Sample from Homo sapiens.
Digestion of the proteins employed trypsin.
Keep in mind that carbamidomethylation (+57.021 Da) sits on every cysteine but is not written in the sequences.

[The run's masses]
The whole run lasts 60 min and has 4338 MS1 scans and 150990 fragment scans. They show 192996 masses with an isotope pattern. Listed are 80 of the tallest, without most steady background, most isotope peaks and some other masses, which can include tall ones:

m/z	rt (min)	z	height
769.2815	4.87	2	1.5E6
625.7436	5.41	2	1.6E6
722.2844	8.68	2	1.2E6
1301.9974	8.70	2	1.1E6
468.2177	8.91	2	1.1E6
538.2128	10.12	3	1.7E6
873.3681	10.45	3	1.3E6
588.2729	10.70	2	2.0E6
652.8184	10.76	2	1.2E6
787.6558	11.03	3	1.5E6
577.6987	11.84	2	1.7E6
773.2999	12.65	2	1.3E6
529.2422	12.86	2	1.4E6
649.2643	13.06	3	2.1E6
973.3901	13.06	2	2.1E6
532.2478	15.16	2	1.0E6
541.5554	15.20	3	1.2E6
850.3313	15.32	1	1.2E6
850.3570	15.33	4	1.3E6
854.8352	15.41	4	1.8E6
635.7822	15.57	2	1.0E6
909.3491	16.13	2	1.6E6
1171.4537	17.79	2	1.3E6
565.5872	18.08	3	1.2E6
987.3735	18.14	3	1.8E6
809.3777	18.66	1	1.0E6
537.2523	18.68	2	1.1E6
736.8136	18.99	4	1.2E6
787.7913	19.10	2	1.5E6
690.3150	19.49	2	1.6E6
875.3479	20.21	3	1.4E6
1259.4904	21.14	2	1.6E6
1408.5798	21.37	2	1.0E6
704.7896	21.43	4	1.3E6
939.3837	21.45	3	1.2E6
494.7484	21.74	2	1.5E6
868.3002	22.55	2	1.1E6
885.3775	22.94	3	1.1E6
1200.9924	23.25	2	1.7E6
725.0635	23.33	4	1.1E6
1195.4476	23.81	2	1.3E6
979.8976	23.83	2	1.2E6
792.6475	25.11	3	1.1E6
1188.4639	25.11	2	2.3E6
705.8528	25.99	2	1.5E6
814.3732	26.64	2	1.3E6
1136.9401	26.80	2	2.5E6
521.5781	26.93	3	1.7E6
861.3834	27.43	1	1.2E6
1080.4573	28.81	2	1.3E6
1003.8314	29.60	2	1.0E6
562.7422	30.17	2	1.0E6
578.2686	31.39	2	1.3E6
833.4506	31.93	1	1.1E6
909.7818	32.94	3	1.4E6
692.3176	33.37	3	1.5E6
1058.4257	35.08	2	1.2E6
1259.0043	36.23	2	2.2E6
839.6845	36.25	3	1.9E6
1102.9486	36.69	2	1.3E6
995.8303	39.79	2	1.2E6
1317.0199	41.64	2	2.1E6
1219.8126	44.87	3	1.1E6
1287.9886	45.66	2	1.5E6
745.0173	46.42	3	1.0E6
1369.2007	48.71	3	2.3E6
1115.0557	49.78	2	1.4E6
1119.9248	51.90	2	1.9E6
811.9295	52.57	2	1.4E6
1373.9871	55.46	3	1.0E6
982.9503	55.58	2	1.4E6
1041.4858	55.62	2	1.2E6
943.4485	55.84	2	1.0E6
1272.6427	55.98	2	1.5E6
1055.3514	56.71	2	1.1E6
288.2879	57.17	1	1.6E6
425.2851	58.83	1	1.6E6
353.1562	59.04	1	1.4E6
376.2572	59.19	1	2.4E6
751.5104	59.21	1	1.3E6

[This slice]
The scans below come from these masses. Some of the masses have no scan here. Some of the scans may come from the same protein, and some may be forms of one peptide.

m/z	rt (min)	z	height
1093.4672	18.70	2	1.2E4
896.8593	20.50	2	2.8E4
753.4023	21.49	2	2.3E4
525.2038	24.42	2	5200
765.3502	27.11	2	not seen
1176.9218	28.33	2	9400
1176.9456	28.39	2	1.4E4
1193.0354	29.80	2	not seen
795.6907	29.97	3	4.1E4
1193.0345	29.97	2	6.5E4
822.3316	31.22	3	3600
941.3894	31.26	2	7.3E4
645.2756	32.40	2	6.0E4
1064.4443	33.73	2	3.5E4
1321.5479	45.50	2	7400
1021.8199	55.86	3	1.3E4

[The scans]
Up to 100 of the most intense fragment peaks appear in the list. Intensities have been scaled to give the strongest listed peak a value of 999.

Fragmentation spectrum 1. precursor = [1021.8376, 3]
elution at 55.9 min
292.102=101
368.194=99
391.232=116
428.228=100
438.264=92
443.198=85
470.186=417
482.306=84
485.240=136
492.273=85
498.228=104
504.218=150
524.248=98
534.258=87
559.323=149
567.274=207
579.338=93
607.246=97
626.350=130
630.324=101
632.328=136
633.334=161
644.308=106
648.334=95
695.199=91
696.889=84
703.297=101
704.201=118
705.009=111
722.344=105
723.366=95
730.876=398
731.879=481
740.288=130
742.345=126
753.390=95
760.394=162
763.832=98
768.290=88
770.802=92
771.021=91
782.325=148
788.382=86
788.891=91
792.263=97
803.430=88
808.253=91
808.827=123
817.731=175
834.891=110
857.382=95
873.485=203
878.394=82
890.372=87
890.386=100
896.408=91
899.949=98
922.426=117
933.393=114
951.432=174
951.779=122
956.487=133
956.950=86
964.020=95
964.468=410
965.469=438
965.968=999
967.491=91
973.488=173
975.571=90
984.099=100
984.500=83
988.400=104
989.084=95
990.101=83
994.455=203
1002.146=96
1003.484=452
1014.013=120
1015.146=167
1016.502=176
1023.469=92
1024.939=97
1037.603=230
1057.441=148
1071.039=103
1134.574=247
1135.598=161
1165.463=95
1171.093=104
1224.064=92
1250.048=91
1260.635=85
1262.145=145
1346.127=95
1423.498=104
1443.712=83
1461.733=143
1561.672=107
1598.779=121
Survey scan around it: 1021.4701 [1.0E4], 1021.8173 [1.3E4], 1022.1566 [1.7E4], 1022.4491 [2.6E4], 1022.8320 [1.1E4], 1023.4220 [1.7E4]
Fragment assignments: 626.35 -> b7-H3PO4, 630.32 -> y10-NH3^2, 632.33 -> y5, 730.88 -> y12^2, 760.39 -> y6, 788.38 -> y13^2, 873.49 -> y7, 890.39 -> b9-H2O, 956.95 -> y16-NH3^2, 965.47 -> y16^2, 965.97 -> y16^2+i, 1003.48 -> b10-H2O, 1134.57 -> b11, 1443.71 -> y12-NH3
Top hit: LVSSAVS(+79.97)PSIIPQEDPSQQFLQQSLER (65%) / LVSS(+79.97)AVSPSIIPQEDPSQQFLQQSLER (15%) / LVS(+79.97)SAVSPSIIPQEDPSQQFLQQSLER (5%)

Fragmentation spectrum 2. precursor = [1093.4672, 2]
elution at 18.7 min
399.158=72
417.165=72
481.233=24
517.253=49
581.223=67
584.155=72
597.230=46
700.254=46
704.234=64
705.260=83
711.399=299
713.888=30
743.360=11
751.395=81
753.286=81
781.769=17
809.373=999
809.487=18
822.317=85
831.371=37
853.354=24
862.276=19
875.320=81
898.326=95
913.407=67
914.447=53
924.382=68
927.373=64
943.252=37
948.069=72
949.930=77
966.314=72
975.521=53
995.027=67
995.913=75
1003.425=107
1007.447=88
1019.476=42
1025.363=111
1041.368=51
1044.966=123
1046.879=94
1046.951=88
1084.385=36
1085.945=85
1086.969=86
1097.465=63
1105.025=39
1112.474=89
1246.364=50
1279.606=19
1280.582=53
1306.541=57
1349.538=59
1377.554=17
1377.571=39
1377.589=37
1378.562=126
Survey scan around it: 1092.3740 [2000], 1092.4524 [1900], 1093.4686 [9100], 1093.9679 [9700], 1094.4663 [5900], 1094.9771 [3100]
Fragment assignments: none
Top hit: not identified

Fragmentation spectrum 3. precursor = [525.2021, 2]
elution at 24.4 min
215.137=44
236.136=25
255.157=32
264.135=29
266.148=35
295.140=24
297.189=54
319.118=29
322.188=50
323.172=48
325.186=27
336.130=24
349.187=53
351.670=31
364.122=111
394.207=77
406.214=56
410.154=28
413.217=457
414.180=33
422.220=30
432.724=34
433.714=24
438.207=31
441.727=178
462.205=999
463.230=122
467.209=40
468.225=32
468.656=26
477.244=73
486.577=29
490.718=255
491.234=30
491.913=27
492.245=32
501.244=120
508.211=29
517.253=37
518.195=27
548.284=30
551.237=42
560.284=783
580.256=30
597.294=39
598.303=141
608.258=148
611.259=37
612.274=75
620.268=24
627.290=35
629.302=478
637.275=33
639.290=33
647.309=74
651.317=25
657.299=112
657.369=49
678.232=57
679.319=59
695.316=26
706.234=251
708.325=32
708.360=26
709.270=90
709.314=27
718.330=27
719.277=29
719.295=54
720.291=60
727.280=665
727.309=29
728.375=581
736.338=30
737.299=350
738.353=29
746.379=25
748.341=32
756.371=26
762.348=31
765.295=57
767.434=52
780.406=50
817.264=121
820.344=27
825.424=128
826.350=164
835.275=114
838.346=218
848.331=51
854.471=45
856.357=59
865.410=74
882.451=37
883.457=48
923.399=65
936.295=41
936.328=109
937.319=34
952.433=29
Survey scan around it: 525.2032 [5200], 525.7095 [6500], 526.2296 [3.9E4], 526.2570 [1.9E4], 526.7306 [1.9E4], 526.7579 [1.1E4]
Fragment assignments: 215.14 -> b2, 322.19 -> y2, 468.66 -> y7^2, 551.24 -> y4-H3PO4, 608.26 -> y5-H3PO4, 706.23 -> y5, 737.30 -> y6-H3PO4, 817.26 -> y6-H2O, 835.28 -> y6, 838.35 -> y7-H3PO4, 936.33 -> y7
Top hit: LTEGCS(+79.97)FR (85%)

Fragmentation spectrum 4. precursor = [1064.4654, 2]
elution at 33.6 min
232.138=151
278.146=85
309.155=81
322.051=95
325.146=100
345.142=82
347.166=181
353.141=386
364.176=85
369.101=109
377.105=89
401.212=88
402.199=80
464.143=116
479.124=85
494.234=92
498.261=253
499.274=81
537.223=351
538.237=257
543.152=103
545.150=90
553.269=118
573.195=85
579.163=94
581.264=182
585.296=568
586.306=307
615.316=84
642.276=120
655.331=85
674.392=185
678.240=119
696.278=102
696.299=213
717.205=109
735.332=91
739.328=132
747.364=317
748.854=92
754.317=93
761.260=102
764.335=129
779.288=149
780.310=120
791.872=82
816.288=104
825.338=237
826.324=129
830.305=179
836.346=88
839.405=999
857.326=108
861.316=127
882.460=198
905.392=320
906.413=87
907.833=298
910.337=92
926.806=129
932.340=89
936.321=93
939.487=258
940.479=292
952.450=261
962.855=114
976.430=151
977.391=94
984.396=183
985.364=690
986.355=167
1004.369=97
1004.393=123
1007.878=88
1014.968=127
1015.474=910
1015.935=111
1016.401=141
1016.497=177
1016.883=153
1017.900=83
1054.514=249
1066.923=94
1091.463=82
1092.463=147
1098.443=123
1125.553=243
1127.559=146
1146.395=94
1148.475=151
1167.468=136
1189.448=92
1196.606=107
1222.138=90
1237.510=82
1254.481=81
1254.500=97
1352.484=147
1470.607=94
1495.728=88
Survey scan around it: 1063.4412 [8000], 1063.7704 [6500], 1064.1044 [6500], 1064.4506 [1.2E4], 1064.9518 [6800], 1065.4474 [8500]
Fragment assignments: 353.14 -> b4-H3PO4, 401.21 -> y3, 498.26 -> y4, 537.22 -> b6-H3PO4, 585.30 -> y5, 747.36 -> y15^2, 839.41 -> y17^2, 861.32 -> b8, 882.46 -> y8, 905.39 -> b10-H3PO4, 932.34 -> b9, 939.49 -> y9, 952.45 -> y19^2, 976.43 -> b11-H3PO4, 985.36 -> b10-H2O, 1015.47 -> precursor-H3PO4^2, 1054.51 -> y10, 1091.46 -> b12-H3PO4, 1125.55 -> y11, 1148.48 -> b13-H3PO4, 1189.45 -> b12, 1196.61 -> y12
Top hit: GS(+79.97)PEPSPEAAADGPTVSPPER (95%)

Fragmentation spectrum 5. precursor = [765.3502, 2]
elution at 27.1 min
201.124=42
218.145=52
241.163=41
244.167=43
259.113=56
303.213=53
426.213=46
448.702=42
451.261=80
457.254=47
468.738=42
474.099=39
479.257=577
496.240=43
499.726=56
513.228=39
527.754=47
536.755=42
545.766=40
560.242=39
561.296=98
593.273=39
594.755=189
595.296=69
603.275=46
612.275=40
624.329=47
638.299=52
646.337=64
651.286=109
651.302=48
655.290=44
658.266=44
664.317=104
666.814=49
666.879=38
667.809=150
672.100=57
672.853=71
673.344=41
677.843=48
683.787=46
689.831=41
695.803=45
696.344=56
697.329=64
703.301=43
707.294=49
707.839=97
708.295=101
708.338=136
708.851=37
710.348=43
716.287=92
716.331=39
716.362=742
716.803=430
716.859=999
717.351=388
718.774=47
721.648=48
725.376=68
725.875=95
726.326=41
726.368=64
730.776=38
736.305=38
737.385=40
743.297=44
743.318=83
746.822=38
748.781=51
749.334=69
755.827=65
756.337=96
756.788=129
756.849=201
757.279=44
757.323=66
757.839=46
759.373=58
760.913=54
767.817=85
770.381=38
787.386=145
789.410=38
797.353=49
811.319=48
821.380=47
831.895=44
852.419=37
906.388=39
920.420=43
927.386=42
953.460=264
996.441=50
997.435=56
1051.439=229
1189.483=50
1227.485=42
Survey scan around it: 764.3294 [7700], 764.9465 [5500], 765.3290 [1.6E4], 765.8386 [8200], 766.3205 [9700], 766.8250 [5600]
Fragment assignments: 201.12 -> a2, 303.21 -> y2, 451.26 -> a4, 479.26 -> b4, 545.77 -> y9-H3PO4^2, 561.30 -> y4, 594.76 -> y9^2, 651.30 -> y10^2, 707.84 -> y11^2, 708.34 -> y11^2+i, 716.36 -> precursor-H3PO4^2, 716.86 -> precursor-H3PO4^2+i, 743.32 -> b6, 756.34 -> precursor-H2O^2, 756.85 -> precursor-NH3^2, 787.39 -> y6, 953.46 -> y8-H3PO4, 1051.44 -> y8, 1227.49 -> b10
Top hit: DLLHPS(+79.97)PEEEKR (99%)

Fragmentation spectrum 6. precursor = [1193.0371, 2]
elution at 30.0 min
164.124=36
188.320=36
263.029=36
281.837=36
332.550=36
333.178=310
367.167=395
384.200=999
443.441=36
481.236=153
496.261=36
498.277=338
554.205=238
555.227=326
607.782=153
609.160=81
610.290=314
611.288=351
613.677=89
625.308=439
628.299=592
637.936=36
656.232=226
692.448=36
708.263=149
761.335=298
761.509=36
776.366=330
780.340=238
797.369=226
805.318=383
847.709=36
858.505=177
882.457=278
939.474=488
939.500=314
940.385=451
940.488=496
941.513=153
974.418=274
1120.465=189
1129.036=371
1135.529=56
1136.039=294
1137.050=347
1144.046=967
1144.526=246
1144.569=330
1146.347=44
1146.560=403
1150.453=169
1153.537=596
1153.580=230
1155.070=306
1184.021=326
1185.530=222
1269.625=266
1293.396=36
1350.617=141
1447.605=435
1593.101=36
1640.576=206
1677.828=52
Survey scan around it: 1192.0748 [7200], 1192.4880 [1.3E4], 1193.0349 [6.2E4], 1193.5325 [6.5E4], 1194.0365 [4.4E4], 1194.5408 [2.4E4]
Fragment assignments: 384.20 -> b4-H3PO4, 481.24 -> y4-NH3, 610.29 -> b6-H3PO4, 625.31 -> y13-H2O^2, 708.26 -> b6, 805.32 -> b7, 882.46 -> y8, 939.50 -> y9, 1144.05 -> precursor-H3PO4^2, 1184.02 -> precursor-H2O^2, 1677.83 -> y17
Top hit: TRGS(+79.97)PEPSPEAAADGPTVSPPER (50%) / T(+79.97)RGSPEPSPEAAADGPTVSPPER (10%)

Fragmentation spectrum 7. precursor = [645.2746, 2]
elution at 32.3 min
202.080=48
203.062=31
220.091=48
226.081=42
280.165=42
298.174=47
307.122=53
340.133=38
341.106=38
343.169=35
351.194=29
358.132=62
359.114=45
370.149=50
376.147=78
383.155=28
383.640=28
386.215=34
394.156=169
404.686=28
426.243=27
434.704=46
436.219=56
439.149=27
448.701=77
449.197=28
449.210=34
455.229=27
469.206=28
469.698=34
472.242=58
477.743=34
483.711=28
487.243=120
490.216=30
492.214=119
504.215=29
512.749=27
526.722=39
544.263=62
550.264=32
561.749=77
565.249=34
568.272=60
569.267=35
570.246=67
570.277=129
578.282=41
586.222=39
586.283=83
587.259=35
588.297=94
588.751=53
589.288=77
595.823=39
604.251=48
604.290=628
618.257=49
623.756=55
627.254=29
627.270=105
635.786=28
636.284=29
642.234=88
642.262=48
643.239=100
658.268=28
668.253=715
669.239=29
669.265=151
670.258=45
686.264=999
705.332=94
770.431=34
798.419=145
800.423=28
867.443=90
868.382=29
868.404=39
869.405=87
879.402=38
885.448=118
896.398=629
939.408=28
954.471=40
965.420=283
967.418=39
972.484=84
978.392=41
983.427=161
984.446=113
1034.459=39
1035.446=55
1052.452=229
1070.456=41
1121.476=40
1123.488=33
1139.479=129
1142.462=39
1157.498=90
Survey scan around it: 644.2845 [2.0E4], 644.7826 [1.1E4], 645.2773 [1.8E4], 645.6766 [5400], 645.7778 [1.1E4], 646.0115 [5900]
Fragment assignments: 202.08 -> y2-H2O, 203.06 -> y2-NH3, 220.09 -> y2, 280.17 -> PLS-H2O internal, 298.17 -> PLS internal, 307.12 -> y3, 343.17 -> b6-H3PO4^2, 376.15 -> y4-H2O, 383.16 -> b6-H2O^2, 383.64 -> b6-NH3^2, 394.16 -> y4, 448.70 -> b7^2, 483.71 -> b8-NH3^2, 487.24 -> b4-H3PO4, 490.22 -> y5-NH3, 492.21 -> b8^2, 526.72 -> b9-H2O^2, 570.25 -> b10-H2O^2, 586.28 -> y6-H2O, 587.26 -> y6-NH3, 604.29 -> y6, 658.27 -> a5, 668.25 -> b5-H2O, 669.24 -> b5-NH3, 686.26 -> b5, 705.33 -> y7, 798.42 -> b7-H3PO4, 868.40 -> a7, 885.45 -> b8-H3PO4, 896.40 -> b7, 965.42 -> b8-H2O, 972.48 -> b9-H3PO4, 983.43 -> b8, 1052.45 -> b9-H2O, 1070.46 -> b9, 1139.48 -> b10-H2O, 1157.50 -> b10
Top hit: RNS(+79.97)FTPLSSSN (98%)

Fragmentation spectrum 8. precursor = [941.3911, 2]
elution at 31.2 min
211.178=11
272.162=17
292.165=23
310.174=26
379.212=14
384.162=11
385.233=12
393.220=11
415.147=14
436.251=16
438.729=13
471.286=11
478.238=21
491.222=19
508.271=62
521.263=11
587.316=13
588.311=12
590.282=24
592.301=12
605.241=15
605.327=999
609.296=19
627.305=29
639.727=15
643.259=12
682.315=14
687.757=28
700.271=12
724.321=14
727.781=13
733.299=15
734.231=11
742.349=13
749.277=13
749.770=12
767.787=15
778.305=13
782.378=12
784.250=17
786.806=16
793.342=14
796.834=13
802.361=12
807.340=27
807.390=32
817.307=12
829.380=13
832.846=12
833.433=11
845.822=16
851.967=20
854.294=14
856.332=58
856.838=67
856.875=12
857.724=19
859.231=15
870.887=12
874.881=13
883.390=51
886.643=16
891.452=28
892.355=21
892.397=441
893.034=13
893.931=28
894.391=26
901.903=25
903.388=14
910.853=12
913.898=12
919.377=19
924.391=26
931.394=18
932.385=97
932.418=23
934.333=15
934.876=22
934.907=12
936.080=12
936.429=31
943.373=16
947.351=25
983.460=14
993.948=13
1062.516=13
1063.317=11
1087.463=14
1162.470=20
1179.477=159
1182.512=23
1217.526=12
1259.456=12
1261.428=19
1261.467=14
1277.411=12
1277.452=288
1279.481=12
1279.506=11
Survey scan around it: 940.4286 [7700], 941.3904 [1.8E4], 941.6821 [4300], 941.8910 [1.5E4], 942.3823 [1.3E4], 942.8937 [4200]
Fragment assignments: none
Top hit: not identified

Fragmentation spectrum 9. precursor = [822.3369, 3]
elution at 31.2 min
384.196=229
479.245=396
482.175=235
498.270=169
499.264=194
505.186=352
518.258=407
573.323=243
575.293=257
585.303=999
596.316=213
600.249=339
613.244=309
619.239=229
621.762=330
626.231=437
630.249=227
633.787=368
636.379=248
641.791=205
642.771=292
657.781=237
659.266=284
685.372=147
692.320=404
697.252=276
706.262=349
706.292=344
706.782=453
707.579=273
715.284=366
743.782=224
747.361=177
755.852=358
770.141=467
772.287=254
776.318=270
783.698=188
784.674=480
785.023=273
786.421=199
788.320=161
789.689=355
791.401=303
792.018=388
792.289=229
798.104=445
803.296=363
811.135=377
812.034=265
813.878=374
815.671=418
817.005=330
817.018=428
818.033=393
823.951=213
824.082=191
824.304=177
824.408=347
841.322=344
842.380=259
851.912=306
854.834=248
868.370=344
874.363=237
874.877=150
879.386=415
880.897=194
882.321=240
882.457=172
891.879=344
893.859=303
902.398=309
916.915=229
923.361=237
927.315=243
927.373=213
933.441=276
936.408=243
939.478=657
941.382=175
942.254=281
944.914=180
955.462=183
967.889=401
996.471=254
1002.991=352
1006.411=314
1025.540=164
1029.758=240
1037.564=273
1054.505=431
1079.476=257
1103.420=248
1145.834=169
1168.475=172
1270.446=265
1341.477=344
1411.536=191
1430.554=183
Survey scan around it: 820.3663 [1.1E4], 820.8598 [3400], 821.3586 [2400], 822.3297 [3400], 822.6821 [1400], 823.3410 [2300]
Compared with scan 4, this peptide measures about 337.07 Da heavier. Shared peaks include that scan's y4, y5, y8, y9, y10 and y15^2.
Fragment assignments: 384.20 -> b4-H3PO4, 482.18 -> b4, 498.27 -> y4, 585.30 -> y5, 621.76 -> b12-H3PO4^2, 626.23 -> b11-H2O^2, 697.25 -> b13-H2O^2, 706.26 -> b13^2, 747.36 -> y15^2, 789.69 -> precursor-H3PO4^3, 792.29 -> b15^2, 879.39 -> y17^2, 882.32 -> b17-H2O^2, 882.46 -> y8, 891.88 -> b18-H3PO4^2, 939.48 -> y9, 1054.51 -> y10, 1411.54 -> b13
Top hit: TRGS(+79.97)PEPS(+79.97)PEAAADGPTVSPPER (75%) / T(+79.97)RGSPEPS(+79.97)PEAAADGPTVSPPER (10%)

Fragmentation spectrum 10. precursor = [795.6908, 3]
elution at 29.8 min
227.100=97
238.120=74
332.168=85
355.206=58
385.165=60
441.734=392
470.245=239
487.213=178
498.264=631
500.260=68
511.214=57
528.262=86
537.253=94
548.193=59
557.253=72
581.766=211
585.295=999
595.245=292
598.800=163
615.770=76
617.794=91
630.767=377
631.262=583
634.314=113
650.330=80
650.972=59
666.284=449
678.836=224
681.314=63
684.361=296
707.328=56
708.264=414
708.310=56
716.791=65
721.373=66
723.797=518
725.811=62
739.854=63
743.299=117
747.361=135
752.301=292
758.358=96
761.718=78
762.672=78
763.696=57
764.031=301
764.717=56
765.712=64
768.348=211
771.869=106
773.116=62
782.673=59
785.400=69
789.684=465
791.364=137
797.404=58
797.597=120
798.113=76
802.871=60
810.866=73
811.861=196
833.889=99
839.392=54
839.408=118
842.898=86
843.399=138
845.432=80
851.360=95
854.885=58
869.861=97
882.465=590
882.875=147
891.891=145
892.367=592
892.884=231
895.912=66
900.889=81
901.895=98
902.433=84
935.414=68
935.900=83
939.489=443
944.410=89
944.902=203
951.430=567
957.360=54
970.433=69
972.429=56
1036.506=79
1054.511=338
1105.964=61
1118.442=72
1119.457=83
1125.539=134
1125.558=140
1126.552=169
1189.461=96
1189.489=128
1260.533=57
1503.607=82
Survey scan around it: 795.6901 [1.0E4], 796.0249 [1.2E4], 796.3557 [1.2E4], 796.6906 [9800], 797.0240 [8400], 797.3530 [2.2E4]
Compared with scan 4, this peptide measures about 257.13 Da heavier. The peaks in common include scan 4's y4, y5, y8, y9, y10, y11, y15^2 and y17^2. Moved by the same mass: that scan's b8 to 1118.44 (b10 here), b9 to 1189.49 (b11 here).
Fragment assignments: 227.10 -> PE internal, 441.73 -> y8^2, 470.25 -> y9^2, 498.26 -> y4, 581.77 -> b12-H3PO4^2, 585.30 -> y5, 595.25 -> b11^2, 598.80 -> y12^2, 630.77 -> b12^2, 631.26 -> b12^2+i, 634.31 -> y13^2, 666.28 -> b13^2, 684.36 -> y6, 708.26 -> b6, 723.80 -> b14^2, 743.30 -> b15-H2O^2, 747.36 -> y15^2, 752.30 -> b15^2, 785.40 -> y7, 789.68 -> precursor-H2O^3, 839.41 -> y17^2, 851.36 -> b17^2, 882.47 -> y8, 891.89 -> b18-H2O^2, 892.37 -> b8, 900.89 -> b18^2, 935.41 -> b19-H2O^2, 935.90 -> b19-NH3^2, 939.49 -> y9, 944.41 -> b19^2, 1036.51 -> y10-H2O, 1054.51 -> y10, 1105.96 -> b22^2, 1118.44 -> b10, 1125.56 -> y11, 1126.55 -> y11+i, 1189.49 -> b11, 1260.53 -> b12, 1503.61 -> b15
Top hit: TRGS(+79.97)PEPSPEAAADGPTVSPPER (90%) / T(+79.97)RGSPEPSPEAAADGPTVSPPER (5%)

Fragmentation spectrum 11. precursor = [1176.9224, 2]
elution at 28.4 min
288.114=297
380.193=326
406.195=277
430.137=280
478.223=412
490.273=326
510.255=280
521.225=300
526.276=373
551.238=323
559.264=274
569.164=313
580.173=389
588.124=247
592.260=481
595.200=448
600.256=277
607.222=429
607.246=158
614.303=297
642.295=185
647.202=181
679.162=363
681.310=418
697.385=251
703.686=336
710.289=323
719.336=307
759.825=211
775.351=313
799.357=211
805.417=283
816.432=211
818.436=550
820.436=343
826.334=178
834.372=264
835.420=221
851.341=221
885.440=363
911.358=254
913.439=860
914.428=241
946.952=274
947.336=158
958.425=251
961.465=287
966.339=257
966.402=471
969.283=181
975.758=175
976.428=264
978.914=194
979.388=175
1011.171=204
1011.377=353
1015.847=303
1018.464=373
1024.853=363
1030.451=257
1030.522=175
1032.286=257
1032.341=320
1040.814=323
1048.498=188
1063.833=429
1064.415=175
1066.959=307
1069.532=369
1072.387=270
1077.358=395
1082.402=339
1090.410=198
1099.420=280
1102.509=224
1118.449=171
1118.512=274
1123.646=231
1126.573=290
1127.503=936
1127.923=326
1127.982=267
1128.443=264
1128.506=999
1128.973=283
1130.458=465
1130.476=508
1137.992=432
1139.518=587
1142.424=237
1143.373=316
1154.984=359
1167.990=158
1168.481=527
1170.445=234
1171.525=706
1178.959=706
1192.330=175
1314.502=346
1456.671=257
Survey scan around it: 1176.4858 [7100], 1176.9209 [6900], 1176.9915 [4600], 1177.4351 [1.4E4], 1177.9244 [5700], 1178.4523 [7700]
Fragment assignments: 406.20 -> y4, 510.26 -> b5-H2O, 521.23 -> y5, 592.26 -> y6, 979.39 -> y9, 1063.83 -> y19^2
Top hit: ILEGDNGMDS(+79.97)DM(+15.99)EEEADDGSK (50%) / ILEGDNGM(+15.99)DS(+79.97)DMEEEADDGSK (40%)

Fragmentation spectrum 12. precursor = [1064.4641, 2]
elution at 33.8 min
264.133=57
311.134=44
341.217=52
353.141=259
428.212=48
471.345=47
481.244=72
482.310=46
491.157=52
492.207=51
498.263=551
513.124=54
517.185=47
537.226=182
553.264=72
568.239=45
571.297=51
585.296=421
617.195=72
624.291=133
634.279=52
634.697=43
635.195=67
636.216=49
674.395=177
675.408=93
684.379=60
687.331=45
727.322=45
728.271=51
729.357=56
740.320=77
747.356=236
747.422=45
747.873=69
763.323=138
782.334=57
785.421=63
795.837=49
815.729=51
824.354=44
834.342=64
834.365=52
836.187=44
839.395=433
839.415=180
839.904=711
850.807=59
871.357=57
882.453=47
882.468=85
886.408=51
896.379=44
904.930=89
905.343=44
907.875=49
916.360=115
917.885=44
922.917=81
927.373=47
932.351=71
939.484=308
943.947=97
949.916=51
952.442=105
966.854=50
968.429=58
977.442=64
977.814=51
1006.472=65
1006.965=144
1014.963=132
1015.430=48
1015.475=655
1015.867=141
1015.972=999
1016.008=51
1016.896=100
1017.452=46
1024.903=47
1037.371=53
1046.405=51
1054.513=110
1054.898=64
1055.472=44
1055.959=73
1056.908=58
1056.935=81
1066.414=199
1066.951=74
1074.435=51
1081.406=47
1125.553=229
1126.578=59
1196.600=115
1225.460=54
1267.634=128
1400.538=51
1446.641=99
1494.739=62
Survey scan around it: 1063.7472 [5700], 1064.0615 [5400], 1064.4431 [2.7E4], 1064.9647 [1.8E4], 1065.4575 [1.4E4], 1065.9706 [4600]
Same precursor as scan 4 and at about the same time. Shared peaks include scan 4's y8, y9, y10, y11, y12, y15^2, y17^2 and y19^2.
Fragment assignments: 353.14 -> b4-H3PO4, 481.24 -> y4-NH3, 491.16 -> S(+79.97)PEP internal, 498.26 -> y4, 537.23 -> b6-H3PO4, 553.26 -> PSPEAA internal, 585.30 -> y5, 617.20 -> b6-H2O, 634.28 -> b7-H3PO4, 635.20 -> b6, 684.38 -> y6, 747.36 -> y15^2, 763.32 -> b8-H3PO4, 785.42 -> y7, 834.37 -> b9-H3PO4, 839.42 -> y17^2, 882.47 -> y8, 932.35 -> b9, 939.48 -> y9, 943.95 -> y19-NH3^2, 952.44 -> y19^2, 1015.48 -> precursor-H3PO4^2, 1015.97 -> precursor-H3PO4^2+i, 1054.51 -> y10, 1055.47 -> precursor-H2O^2, 1055.96 -> precursor-NH3^2, 1074.44 -> b11, 1125.55 -> y11, 1196.60 -> y12, 1267.63 -> y13
Top hit: GS(+79.97)PEPSPEAAADGPTVSPPER (80%) / GSPEPS(+79.97)PEAAADGPTVSPPER (15%)

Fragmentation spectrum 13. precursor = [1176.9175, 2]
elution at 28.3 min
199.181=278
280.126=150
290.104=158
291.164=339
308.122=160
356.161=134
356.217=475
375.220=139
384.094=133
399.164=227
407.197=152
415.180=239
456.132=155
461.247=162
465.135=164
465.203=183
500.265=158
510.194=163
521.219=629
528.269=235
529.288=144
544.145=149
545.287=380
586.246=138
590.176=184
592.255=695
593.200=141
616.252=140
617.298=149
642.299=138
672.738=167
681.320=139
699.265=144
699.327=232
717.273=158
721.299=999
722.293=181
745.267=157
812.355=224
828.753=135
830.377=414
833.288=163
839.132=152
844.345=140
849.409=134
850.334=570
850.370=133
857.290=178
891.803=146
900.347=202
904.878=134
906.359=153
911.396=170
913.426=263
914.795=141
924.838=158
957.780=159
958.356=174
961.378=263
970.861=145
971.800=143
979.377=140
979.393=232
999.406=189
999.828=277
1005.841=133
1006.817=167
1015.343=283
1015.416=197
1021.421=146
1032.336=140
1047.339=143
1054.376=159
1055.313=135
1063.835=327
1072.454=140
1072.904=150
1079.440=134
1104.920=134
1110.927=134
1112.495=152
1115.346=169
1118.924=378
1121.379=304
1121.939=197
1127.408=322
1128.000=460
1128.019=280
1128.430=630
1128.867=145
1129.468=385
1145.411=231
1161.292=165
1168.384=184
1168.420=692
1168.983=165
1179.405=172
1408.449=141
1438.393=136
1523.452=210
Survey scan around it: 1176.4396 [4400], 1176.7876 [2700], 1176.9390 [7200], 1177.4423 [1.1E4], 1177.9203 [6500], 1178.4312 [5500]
Fragment assignments: 199.18 -> a2, 291.16 -> y3, 356.22 -> b3, 415.18 -> LEGD internal, 521.22 -> y5, 528.27 -> b5, 592.26 -> y6, 642.30 -> b6, 681.32 -> b7-H2O, 699.33 -> b7, 721.30 -> y7, 812.36 -> b8-H2O, 830.38 -> b8, 850.33 -> y8, 961.38 -> y9-H2O, 979.38 -> y9, 1055.31 -> y19-NH3^2, 1063.84 -> y19^2, 1129.47 -> b11-H3PO4, 1168.42 -> precursor-NH3^2, 1408.45 -> y12, 1523.45 -> y13
Top hit: ILEGDNGMDS(+79.97)DM(+15.99)EEEADDGSK (95%)

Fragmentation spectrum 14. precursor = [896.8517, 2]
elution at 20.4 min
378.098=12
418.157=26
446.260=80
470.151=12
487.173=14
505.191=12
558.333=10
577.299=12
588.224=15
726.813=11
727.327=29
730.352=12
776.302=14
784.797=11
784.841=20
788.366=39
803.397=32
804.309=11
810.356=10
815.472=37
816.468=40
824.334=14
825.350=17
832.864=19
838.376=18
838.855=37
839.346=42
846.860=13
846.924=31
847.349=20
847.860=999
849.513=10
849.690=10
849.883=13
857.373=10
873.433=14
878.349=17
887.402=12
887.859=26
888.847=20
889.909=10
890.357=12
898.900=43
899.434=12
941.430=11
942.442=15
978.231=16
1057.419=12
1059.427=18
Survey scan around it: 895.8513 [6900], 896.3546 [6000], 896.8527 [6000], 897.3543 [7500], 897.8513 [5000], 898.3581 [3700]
Fragment assignments: none
Top hit: no confident match

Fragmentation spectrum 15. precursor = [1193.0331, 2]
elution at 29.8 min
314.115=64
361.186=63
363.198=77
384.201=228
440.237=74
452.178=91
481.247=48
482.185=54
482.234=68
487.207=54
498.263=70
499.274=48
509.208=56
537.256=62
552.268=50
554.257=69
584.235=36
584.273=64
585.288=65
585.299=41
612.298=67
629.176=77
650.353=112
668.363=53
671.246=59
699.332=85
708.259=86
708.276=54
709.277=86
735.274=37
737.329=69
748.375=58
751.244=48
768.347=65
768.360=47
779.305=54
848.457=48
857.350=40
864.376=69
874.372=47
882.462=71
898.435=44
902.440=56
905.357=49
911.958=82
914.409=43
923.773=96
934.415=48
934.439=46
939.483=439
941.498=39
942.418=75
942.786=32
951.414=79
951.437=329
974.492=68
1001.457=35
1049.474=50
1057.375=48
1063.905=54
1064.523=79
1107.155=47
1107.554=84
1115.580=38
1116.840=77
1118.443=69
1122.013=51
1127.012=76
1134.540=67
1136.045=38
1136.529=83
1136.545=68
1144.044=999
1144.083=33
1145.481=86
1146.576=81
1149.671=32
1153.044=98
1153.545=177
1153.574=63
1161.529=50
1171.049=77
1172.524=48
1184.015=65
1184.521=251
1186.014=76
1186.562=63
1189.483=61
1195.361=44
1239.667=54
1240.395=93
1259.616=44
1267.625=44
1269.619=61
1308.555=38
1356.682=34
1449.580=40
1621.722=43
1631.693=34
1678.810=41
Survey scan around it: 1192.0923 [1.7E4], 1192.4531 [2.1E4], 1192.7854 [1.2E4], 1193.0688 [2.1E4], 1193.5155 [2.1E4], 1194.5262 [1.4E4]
The same neutral mass as scan 10, at another charge and at about the same time. The peaks in common include that scan's b6, b10, b11, y4, y5, y8 and y9.
Fragment assignments: 384.20 -> b4-H3PO4, 481.25 -> b5-H3PO4, 498.26 -> y4, 585.30 -> y5, 708.28 -> b6, 882.46 -> y8, 939.48 -> y9, 1107.55 -> y11-H2O, 1118.44 -> b10, 1144.04 -> precursor-H3PO4^2, 1184.02 -> precursor-H2O^2, 1184.52 -> precursor-NH3^2, 1189.48 -> b11, 1267.63 -> y13
Top hit: TRGS(+79.97)PEPSPEAAADGPTVSPPER (80%) / T(+79.97)RGSPEPSPEAAADGPTVSPPER (10%)

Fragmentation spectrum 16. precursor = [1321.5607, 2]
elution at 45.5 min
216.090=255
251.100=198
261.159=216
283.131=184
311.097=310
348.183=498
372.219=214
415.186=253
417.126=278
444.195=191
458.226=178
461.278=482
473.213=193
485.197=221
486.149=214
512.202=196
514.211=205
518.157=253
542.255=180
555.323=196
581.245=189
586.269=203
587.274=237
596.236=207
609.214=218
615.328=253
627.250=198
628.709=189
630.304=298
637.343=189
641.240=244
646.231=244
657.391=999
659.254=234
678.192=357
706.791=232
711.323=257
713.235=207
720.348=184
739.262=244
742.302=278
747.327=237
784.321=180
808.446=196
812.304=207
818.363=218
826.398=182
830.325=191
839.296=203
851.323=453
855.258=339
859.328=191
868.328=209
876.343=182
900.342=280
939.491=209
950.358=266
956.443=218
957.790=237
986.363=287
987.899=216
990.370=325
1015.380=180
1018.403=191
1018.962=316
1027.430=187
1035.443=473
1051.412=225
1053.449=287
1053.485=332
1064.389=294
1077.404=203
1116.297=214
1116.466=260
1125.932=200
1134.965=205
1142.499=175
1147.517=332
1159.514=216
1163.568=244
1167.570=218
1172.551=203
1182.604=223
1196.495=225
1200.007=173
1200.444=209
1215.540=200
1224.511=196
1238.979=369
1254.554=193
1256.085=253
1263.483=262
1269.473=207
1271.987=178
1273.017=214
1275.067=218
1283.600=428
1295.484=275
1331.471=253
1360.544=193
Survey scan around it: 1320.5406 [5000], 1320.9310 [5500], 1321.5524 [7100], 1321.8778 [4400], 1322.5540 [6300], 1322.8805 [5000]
Fragment assignments: none
Top hit: no peptide assigned

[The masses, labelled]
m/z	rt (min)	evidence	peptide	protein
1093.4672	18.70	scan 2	unknown	-
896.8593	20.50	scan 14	unknown	-
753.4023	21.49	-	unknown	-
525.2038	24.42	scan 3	LTEGCS(+79.97)FR	RPS27 (or a close relative)
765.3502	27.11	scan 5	DLLHPS(+79.97)PEEEKR	RPS27
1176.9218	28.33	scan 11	ILEGDNGMDS(+79.97)DM(+15.99)EEEADDGSK (site uncertain)	CAAP1
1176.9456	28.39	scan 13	ILEGDNGMDS(+79.97)DM(+15.99)EEEADDGSK	CAAP1
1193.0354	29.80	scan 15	TRGS(+79.97)PEPSPEAAADGPTVSPPER (site uncertain)	MAGIX
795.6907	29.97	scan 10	TRGS(+79.97)PEPSPEAAADGPTVSPPER (site uncertain)	MAGIX
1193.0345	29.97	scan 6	TRGS(+79.97)PEPSPEAAADGPTVSPPER (uncertain)	MAGIX, if the peptide is right
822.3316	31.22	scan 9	TRGS(+79.97)PEPS(+79.97)PEAAADGPTVSPPER (site uncertain)	MAGIX
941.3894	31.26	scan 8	unknown	-
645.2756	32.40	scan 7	RNS(+79.97)FTPLSSSN	PFKFB2
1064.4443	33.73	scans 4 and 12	GS(+79.97)PEPSPEAAADGPTVSPPER	MAGIX
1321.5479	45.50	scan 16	unknown	-
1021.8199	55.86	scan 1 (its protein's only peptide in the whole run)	LVSSAVS(+79.97)PSIIPQEDPSQQFLQQSLER (site uncertain)	INTS4 (rests on one peptide)

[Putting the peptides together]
- Scans 3 and 5: 2 peptides of Small ribosomal subunit protein eS27 (RPS27, P42677). These scans cover residues 6-17 and 73-80 of its 84 residues. 1 of the peptides could also come from a close relative.
- Scans 4, 9, 10, 12 and 15: 2 peptides of PDZ domain-containing protein MAGIX (MAGIX, Q9H6Y5). These scans cover residues 265-287 of its 334 residues. Scan 6 may belong here too.